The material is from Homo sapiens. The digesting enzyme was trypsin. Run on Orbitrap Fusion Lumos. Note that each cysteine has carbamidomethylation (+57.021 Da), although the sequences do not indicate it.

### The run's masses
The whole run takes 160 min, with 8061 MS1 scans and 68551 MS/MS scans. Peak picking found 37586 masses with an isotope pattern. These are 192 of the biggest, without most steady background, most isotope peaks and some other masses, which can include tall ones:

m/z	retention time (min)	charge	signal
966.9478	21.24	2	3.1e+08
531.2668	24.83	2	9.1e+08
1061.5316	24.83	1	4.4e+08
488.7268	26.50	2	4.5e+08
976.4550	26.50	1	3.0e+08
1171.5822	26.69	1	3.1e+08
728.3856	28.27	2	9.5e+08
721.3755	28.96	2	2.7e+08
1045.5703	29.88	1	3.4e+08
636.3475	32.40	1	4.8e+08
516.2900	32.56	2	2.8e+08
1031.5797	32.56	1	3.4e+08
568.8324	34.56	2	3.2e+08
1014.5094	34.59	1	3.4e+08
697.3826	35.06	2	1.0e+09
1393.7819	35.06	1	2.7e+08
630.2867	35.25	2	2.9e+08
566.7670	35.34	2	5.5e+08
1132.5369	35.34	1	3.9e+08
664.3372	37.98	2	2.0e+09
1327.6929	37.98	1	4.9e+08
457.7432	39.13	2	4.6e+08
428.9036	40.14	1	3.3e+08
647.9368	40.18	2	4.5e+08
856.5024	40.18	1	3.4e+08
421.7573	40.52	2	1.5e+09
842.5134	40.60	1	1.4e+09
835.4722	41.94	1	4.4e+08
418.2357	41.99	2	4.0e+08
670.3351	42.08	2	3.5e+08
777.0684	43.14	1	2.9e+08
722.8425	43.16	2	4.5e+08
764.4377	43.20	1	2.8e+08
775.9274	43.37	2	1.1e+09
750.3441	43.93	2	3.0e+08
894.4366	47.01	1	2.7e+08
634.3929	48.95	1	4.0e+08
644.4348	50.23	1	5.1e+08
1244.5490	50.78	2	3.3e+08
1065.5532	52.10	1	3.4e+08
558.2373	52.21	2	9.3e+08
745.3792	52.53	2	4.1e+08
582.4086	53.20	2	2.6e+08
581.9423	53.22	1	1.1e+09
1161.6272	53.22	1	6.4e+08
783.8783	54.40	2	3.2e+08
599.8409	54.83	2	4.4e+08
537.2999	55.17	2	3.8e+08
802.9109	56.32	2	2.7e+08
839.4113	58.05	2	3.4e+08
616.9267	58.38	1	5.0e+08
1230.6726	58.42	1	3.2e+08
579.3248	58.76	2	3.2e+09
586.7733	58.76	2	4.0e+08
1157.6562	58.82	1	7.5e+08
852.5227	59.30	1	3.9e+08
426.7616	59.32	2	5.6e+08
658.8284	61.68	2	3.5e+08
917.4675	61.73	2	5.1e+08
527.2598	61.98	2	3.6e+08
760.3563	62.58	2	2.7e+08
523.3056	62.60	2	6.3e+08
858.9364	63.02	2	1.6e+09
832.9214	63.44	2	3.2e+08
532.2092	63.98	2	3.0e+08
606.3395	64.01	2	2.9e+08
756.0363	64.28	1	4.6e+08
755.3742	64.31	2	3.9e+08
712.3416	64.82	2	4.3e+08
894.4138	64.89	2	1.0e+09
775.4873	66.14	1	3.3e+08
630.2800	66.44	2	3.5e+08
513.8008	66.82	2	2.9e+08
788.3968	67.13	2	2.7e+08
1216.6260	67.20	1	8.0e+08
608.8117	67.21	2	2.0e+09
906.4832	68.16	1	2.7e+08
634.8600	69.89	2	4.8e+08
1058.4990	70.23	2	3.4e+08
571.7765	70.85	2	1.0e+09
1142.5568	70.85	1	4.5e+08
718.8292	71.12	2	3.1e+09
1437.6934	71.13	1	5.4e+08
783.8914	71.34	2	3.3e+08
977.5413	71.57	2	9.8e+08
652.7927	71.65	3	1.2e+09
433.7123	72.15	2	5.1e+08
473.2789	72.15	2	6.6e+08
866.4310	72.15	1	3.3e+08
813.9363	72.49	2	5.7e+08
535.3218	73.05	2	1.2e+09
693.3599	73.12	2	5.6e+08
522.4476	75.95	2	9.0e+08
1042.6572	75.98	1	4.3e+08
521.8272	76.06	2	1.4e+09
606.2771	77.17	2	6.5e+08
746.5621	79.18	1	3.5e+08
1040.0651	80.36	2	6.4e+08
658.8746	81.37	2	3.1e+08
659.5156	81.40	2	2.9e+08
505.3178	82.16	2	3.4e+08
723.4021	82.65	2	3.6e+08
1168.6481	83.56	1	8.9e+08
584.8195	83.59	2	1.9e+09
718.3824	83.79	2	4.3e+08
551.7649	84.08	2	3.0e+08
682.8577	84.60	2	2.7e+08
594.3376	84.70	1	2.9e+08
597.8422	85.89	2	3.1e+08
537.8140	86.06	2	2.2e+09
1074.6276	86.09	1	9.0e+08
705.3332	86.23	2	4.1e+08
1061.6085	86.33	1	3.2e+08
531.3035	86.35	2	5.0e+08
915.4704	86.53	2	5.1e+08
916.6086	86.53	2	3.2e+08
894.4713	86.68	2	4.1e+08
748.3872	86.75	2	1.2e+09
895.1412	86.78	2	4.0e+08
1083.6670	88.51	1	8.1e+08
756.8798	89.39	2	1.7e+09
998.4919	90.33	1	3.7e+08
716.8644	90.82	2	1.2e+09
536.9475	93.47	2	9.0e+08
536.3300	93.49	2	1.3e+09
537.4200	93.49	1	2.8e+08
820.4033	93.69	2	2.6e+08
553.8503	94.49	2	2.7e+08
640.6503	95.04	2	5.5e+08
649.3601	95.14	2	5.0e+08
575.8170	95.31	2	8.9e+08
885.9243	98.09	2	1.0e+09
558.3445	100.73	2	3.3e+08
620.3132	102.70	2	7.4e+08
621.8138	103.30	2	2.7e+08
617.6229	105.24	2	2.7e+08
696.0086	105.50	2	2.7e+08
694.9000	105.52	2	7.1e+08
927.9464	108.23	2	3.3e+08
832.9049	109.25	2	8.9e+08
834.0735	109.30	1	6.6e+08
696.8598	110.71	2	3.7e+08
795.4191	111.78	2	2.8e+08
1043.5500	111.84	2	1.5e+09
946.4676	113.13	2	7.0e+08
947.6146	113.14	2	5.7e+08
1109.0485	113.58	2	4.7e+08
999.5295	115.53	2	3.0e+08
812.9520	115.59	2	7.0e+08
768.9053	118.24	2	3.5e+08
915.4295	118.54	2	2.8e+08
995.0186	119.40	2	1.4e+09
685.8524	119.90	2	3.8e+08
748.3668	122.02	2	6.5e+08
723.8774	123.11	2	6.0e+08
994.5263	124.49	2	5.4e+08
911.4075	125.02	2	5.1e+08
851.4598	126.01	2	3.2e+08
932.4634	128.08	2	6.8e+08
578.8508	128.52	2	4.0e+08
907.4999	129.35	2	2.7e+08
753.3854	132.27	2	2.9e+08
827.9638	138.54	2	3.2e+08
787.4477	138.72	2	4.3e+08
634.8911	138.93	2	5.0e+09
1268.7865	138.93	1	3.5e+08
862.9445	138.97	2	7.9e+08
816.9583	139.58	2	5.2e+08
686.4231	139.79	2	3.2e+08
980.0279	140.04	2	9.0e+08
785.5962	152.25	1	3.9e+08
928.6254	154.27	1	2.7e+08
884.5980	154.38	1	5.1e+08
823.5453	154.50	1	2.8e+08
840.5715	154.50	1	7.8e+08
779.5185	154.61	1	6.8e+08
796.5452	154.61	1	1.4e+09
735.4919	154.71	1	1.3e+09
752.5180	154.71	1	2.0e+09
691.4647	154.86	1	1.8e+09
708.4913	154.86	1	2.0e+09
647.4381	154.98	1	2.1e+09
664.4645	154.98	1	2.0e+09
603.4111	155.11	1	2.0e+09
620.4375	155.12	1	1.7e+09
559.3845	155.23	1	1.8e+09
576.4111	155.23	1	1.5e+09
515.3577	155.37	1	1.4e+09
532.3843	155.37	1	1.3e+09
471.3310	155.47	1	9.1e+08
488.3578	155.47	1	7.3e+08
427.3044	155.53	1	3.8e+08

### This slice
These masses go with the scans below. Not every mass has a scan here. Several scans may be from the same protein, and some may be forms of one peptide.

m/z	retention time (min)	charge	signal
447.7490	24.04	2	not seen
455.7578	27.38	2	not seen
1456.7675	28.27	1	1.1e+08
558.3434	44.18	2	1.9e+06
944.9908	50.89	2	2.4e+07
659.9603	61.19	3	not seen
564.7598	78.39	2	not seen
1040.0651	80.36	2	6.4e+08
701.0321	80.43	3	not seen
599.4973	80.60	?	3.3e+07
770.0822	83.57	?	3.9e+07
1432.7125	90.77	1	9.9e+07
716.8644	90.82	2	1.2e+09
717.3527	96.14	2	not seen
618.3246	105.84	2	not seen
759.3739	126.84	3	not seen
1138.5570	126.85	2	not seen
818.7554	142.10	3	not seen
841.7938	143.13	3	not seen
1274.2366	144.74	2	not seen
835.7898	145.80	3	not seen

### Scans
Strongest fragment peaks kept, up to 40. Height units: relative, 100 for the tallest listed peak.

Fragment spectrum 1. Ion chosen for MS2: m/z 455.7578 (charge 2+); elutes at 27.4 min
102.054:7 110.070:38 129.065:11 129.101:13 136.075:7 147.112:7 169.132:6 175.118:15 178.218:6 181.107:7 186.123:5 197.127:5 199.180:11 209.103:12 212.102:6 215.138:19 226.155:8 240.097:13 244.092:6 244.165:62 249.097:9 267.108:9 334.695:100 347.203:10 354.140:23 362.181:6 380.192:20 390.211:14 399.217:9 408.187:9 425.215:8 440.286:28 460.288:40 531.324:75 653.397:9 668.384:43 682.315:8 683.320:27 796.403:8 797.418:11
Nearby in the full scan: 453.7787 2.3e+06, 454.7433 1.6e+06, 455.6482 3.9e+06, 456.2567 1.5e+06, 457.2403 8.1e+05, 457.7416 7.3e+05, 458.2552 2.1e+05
Assignments:
mz,ion
175.118,y1+
347.203,y3+
460.288,y4+
531.324,y5+
668.384,y6+
334.695,y6++
797.418,y7+
399.217,y7++
380.192,b3+
390.211,y7-H2O++
362.181,b3-H2O+
215.138,a2+
181.107,int. HA-CO
209.103,int. HA
249.097,int. EH-H2O
267.108,int. EH
102.054,imm E
110.070,imm H
What it could be: {"LEHALTAR": "confident, 99%"}
Source protein: Retinol dehydrogenase 5 (RDH5, Q92781)

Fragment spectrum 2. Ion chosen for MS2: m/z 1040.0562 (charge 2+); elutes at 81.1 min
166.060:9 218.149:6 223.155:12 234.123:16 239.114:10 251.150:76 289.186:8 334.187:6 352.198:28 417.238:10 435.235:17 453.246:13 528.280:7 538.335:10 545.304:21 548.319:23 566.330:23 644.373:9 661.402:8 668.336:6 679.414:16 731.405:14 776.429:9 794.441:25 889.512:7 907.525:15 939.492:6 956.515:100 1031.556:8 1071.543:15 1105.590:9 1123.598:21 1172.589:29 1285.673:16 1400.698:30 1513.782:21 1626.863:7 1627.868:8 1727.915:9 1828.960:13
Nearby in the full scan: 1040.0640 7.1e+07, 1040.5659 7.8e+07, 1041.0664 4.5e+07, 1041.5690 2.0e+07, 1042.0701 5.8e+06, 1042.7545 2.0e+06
Assignments:
mz,ion
218.149,y2+
289.186,y3+
545.304,y5+
644.373,y6+
731.405,y7+
956.515,y9+
1071.543,y10+
1172.589,y11+
1285.673,y12+
1400.698,y13+
1513.782,y14+
1626.863,y15+
1727.915,y16+
1828.960,y17+
251.150,b2+
352.198,b3+
453.246,b4+
566.330,b5+
679.414,b6+
794.441,b7+
907.525,b8+
1123.598,b10+
528.280,y5-NH3+
939.492,y9-NH3+
334.187,b3-H2O+
435.235,b4-H2O+
548.319,b5-H2O+
661.402,b6-H2O+
776.429,b7-H2O+
889.512,b8-H2O+
1105.590,b10-H2O+
223.155,a2+
538.335,a5+
239.114,int. HT
668.336,int. PQSVQQ
1627.868,y15+ M+1
What it could be: {"LHTTLLDITDPQSVQQAAK": "confident, 99%"}
Source protein: Retinol dehydrogenase 5 (RDH5, Q92781)

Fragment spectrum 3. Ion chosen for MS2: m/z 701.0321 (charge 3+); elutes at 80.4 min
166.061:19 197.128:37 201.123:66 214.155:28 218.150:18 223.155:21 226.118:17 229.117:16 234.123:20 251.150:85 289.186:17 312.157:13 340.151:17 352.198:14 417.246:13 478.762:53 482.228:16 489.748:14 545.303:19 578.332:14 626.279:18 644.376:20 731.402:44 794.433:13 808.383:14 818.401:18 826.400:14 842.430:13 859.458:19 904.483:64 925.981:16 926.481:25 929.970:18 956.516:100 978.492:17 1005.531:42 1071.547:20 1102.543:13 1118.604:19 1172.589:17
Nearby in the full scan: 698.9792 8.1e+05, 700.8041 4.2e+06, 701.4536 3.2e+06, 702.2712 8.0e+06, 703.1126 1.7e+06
Assignments: none
What it could be: unidentified

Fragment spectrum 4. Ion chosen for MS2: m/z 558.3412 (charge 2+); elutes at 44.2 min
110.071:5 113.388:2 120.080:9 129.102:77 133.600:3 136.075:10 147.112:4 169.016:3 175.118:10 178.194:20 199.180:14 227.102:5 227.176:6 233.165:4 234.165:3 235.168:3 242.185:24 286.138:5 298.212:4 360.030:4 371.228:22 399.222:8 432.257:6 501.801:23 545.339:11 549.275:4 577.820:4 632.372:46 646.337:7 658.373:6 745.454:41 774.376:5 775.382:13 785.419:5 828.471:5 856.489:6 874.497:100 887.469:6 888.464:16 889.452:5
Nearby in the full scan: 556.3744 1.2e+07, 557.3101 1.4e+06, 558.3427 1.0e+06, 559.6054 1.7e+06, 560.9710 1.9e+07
Assignments:
mz,ion
175.118,y1+
432.257,y4+
545.339,y5+
632.372,y6+
745.454,y7+
874.497,y8+
501.801,y9++
242.185,b2+
371.228,b3+
856.489,y8-H2O+
What it could be: {"LKEISLSAVR": "confident, 99%"}
Source protein: Tyrosine-protein kinase transmembrane receptor ROR2 (ROR2, Q01974)

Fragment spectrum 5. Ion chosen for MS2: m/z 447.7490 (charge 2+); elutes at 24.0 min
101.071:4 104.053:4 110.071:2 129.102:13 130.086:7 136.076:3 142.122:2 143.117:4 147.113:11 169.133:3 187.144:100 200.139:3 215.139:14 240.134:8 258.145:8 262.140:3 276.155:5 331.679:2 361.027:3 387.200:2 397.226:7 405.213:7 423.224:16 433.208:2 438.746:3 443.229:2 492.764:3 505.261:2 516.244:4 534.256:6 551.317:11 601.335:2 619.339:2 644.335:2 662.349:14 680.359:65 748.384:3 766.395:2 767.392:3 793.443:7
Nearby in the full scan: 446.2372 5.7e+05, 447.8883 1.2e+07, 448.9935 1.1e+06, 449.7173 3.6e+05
Assignments:
mz,ion
147.113,y1+
276.155,y2+
423.224,y3+
551.317,y4+
680.359,y5+
793.443,y6+
397.226,y6++
215.139,b2+
619.339,b5+
748.384,b6+
129.102,y1-H2O+
130.086,y1-NH3+
258.145,y2-H2O+
405.213,y3-H2O+
662.349,y5-H2O+
331.679,y5-H2O++
601.335,b5-H2O+
187.144,a2+
438.746,precursor-H2O++
534.256,int. EKFE
What it could be: {"TIEKFEK": "confident, 99%"}
Source protein: Elongation factor 1-alpha 1 (EEF1A1, P68104) (or a close relative)

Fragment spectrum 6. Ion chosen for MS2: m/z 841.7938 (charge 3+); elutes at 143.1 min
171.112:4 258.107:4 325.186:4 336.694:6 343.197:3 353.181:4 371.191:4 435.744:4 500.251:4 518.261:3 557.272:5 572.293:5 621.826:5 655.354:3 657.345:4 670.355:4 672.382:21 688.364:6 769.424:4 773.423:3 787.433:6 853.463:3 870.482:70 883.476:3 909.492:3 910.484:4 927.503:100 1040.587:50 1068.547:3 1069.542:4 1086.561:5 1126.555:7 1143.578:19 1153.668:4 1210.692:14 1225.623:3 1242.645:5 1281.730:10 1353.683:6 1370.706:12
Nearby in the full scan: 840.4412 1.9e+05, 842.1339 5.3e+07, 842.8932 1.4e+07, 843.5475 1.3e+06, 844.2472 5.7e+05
Assignments:
mz,ion
672.382,y5+
336.694,y5++
773.423,y6+
870.482,y7+
435.744,y7++
927.503,y8+
1040.587,y9+
1153.668,y10+
1210.692,y11+
1281.730,y12+
258.107,b3+
371.191,b4+
518.261,b5+
688.364,b7+
787.433,b8+
1086.561,b11+
1143.578,b12+
1242.645,b13+
1370.706,b15+
655.354,y5-NH3+
853.463,y7-NH3+
909.492,y8-H2O+
910.484,y8-NH3+
353.181,b4-H2O+
500.251,b5-H2O+
557.272,b6-H2O+
670.355,b7-H2O+
769.424,b8-H2O+
1068.547,b11-H2O+
1126.555,b12-NH3+
1225.623,b13-NH3+
1353.683,b15-NH3+
343.197,a4+
171.112,int. GL
1069.542,b11-H2O+ M+1
What it could be: {"EAGLFGLVNNAGVAGIIGPTPWLTR": "confident, 99%"}
Source protein: Retinol dehydrogenase 5 (RDH5, Q92781)

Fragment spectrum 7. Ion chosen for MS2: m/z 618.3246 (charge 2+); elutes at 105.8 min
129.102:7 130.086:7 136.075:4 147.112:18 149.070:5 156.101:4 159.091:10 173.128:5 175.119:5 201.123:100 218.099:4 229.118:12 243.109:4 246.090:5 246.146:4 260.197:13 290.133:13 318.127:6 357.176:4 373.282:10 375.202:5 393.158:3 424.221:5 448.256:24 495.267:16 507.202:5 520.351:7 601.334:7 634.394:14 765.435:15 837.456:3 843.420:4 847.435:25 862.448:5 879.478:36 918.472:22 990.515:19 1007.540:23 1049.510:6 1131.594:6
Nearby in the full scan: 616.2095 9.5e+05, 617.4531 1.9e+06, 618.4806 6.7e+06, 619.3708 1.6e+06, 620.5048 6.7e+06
Assignments:
mz,ion
147.112,y1+
260.197,y2+
373.282,y3+
520.351,y4+
634.394,y5+
765.435,y6+
879.478,y7+
1007.540,y8+
229.118,b2+
357.176,b3+
129.102,y1-H2O+
130.086,y1-NH3+
862.448,y7-NH3+
990.515,y8-NH3+
201.123,a2+
243.109,int. QN
246.090,int. NM
375.202,int. NFL
393.158,int. MNF
507.202,int. NMNF
What it could be: {"DIQNMNFLLK": "confident, 99%"}
Source protein: Kinectin (KTN1, Q86UP2)

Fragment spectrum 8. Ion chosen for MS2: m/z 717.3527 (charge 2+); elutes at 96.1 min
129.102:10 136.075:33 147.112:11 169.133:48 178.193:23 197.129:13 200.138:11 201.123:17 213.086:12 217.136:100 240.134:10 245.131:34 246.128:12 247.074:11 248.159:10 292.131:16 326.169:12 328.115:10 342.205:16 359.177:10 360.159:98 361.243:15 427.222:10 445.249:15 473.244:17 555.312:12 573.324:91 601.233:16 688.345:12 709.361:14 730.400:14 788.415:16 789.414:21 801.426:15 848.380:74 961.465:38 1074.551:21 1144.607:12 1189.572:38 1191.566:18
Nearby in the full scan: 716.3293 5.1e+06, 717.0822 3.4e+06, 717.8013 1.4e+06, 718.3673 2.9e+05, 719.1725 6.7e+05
Assignments:
mz,ion
147.112,y1+
248.159,y2+
361.243,y3+
573.324,y5+
688.345,y6+
848.380,y7+
961.465,y8+
1074.551,y9+
1189.572,y10+
245.131,b2+
360.159,b3+
473.244,b4+
129.102,y1-H2O+
555.312,y5-H2O+
217.136,a2+
445.249,a4+
213.086,int. DP
247.074,int. MN(deam)
326.169,int. PDL
328.115,int. DPD
What it could be: {"IMN(deam)LICDPDLTK": "confident, 99%"}
Source protein: Retinol dehydrogenase 5 (RDH5, Q92781)

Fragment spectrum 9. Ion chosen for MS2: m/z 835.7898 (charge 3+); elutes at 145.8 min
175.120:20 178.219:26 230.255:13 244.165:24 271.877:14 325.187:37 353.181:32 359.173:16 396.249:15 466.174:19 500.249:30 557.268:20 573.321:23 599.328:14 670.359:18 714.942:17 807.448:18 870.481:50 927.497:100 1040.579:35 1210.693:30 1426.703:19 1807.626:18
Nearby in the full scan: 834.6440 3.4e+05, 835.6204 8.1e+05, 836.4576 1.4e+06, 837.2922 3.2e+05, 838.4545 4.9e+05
Assignments:
mz,ion
175.120,y1+
870.481,y7+
927.497,y8+
1040.579,y9+
1210.693,y11+
353.181,b4+
500.249,b5+
557.268,b6+
670.359,b7+
325.187,a4+
What it could be: {"(pyro)-EAGLFGLVNNAGVAGIIGPTPWLTR": "unlikely, 35%"}
Source protein: Retinol dehydrogenase 5 (RDH5, Q92781), if the peptide is right

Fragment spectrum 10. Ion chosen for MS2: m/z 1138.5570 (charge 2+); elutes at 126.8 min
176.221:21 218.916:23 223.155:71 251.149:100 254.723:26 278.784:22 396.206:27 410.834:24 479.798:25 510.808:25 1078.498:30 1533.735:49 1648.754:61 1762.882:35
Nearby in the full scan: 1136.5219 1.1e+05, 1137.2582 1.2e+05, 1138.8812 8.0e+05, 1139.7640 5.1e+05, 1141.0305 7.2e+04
Assignments:
mz,ion
1078.498,y9+
1533.735,y14+
1648.754,y15+
251.149,b2+
396.206,b3-H2O+
223.155,a2+
What it could be: {"HLYTLDGGDIINALCFSPNR": "possible, 60%"}
Source protein: Small ribosomal subunit protein RACK1 (RACK1, P63244), if the peptide is right

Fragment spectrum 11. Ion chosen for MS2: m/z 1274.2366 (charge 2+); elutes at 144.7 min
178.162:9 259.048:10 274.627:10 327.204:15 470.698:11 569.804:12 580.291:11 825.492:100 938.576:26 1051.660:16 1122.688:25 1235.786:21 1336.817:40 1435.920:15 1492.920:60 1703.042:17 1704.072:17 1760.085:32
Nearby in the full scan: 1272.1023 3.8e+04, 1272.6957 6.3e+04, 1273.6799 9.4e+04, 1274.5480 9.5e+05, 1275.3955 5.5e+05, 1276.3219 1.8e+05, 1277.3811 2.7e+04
Assignments:
mz,ion
825.492,y7+
938.576,y8+
1051.660,y9+
1122.688,y10+
1235.786,y11+
1336.817,y12+
1435.920,y13+
1492.920,y14+
1703.042,y16+
1760.085,y17+
327.204,b3+
What it could be: {"VLNVNTM(ox)GPIGVTLALLPLLQQAR": "probable, 90%"}
Source protein: Retinol dehydrogenase 5 (RDH5, Q92781)

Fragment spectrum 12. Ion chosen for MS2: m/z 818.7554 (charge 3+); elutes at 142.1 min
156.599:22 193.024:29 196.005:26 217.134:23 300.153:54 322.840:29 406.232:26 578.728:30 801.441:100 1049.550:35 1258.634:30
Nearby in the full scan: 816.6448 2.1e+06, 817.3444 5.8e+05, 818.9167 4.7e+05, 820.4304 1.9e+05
Assignments:
mz,ion
406.232,y4+
801.441,y8+
1049.550,y10+
300.153,b3+
1258.634,b13+
What it could be: {"ALDLPSSGEGLAFFTFPNIASATK": "possible, 60%"}
Source protein: Heme oxygenase 1 (HMOX1, P09601), if the peptide is right

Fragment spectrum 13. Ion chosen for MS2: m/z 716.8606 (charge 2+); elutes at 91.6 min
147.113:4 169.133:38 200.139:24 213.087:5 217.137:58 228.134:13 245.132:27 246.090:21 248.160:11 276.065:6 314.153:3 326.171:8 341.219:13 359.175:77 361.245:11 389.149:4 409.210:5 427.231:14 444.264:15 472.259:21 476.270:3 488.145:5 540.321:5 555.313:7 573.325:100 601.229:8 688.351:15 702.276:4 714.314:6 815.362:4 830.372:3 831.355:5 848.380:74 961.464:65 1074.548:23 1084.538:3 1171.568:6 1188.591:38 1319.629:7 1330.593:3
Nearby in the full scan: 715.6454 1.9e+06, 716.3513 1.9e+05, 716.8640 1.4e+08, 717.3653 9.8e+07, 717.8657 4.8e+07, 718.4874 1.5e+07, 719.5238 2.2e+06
Compared with scan 8, the neutral mass is about 0.98 Da lighter. The peaks in common include that scan's y1+, y2+, y3+, y5+, y6+, y7+, y8+ and y9+. Shifted by that mass: scan 8's b3+ to 359.175, b4+ to 472.259, y10+ to 1188.591.
Assignments:
mz,ion
147.113,y1+
248.160,y2+
361.245,y3+
476.270,y4+
573.325,y5+
688.351,y6+
848.380,y7+
961.464,y8+
1074.548,y9+
1188.591,y10+
1319.629,y11+
245.132,b2+
359.175,b3+
472.259,b4+
555.313,y5-H2O+
830.372,y7-H2O+
831.355,y7-NH3+
1171.568,y10-NH3+
217.137,a2+
444.264,a4+
200.139,int. NL-CO
213.087,int. DP
228.134,int. NL
246.090,int. MN
276.065,int. CD
326.171,int. PDL
341.219,int. NLI
389.149,int. ICD
488.145,int. CDPD
What it could be: {"IMNLICDPDLTK": "confident, 99%"}
Source protein: Retinol dehydrogenase 5 (RDH5, Q92781)

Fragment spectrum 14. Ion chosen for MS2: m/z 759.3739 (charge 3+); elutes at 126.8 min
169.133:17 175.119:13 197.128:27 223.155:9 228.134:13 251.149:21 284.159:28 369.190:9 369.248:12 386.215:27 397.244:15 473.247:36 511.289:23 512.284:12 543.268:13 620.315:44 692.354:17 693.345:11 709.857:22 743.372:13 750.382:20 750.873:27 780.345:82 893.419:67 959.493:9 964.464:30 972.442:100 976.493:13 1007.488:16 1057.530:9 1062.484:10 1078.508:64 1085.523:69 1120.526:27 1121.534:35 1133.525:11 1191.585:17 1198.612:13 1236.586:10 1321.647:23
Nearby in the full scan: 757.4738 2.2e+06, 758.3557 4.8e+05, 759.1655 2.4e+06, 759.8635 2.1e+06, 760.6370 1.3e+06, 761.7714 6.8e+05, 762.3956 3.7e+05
Assignments:
mz,ion
175.119,y1+
386.215,y3+
473.247,y4+
620.315,y5+
780.345,y6+
964.464,y8+
1078.508,y9+
1191.585,y10+
251.149,b2+
743.372,b6+
972.442,b9+
1085.523,b10+
543.268,b10++
1198.612,b11+
692.354,b13++
369.190,y3-NH3+
223.155,a2+
1057.530,a10+
228.134,int. IN
What it could be: {"HLYTLDGGDIINALCFSPNR": "confident, 99%"}
Source protein: Small ribosomal subunit protein RACK1 (RACK1, P63244)

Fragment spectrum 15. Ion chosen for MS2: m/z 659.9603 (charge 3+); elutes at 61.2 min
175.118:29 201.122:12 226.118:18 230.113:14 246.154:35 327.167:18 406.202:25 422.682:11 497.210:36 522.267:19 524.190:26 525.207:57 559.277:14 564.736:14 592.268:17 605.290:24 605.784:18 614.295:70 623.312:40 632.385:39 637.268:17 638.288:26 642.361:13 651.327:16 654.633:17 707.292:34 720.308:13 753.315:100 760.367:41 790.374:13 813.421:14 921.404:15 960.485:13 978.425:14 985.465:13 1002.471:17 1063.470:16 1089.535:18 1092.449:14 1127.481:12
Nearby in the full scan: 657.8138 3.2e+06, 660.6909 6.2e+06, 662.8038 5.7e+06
Assignments:
mz,ion
175.118,y1+
406.202,y4+
592.268,y6+
707.292,y7+
422.682,y8++
1127.481,y11+
524.190,b5+
637.268,b6+
1063.470,b10+
720.308,b7-H2O+
What it could be: {"(pyro)-QSGMHLTLPDAHDADSGSR": "confident, 99%"}
Source protein: Tetratricopeptide repeat protein 7A (TTC7A, Q9ULT0)

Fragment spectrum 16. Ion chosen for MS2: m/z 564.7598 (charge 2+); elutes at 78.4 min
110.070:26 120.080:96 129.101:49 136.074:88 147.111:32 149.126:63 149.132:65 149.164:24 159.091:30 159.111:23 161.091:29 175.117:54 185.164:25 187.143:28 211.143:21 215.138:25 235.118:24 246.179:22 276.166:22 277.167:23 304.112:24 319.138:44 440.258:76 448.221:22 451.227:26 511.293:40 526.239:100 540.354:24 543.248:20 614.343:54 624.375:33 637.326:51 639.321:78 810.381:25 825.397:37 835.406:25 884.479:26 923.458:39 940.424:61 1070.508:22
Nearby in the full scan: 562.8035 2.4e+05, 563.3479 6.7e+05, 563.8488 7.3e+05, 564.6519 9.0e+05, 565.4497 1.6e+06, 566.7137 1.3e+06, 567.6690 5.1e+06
Assignments:
mz,ion
175.117,y1+
526.239,y4+
639.321,y5+
825.397,y6+
940.424,y7+
304.112,b3+
161.091,a2+
136.074,imm Y
159.091,imm W
What it could be: {"TSDWLGYMR": "confident, 99%"}
Source protein: Phosphofurin acidic cluster sorting protein 1 (PACS1, Q6VY07)
Probably co-isolated: YPHAAVNGLFLAPAPR (3+, m/z 565.31): y4+ 440.258, y5+ 511.293, y6+ 624.375, b8+ 810.381, b9+ 923.458

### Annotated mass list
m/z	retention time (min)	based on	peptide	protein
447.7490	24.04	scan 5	TIEKFEK	EEF1A1 (or a close relative)
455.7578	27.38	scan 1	LEHALTAR	RDH5
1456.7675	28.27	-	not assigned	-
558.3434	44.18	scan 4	LKEISLSAVR	ROR2
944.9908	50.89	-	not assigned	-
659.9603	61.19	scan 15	(pyro)-QSGMHLTLPDAHDADSGSR	TTC7A
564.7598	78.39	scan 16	TSDWLGYMR	PACS1
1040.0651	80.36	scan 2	LHTTLLDITDPQSVQQAAK	RDH5
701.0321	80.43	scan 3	not assigned	-
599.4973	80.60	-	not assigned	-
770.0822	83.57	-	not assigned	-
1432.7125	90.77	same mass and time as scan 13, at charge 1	IMNLICDPDLTK	RDH5
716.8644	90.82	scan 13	IMNLICDPDLTK	RDH5
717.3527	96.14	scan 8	IMN(deam)LICDPDLTK	RDH5
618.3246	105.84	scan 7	DIQNMNFLLK	KTN1
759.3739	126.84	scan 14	HLYTLDGGDIINALCFSPNR	RACK1
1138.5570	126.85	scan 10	HLYTLDGGDIINALCFSPNR (uncertain)	RACK1, if the peptide is right
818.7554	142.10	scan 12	ALDLPSSGEGLAFFTFPNIASATK (uncertain)	HMOX1, if the peptide is right
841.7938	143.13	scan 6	EAGLFGLVNNAGVAGIIGPTPWLTR	RDH5
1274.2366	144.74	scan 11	VLNVNTM(ox)GPIGVTLALLPLLQQAR	RDH5
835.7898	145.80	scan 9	(pyro)-EAGLFGLVNNAGVAGIIGPTPWLTR (only a guess)	RDH5, if the peptide is right

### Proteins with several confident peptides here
- Scans 1, 2, 6, 8, 11 and 13: 5 peptides of Retinol dehydrogenase 5 (RDH5, Q92781). These scans cover residues 76-94, 102-126, 132-155, 252-263 and 268-275 of its 318 residues. Scan 9 may belong here too.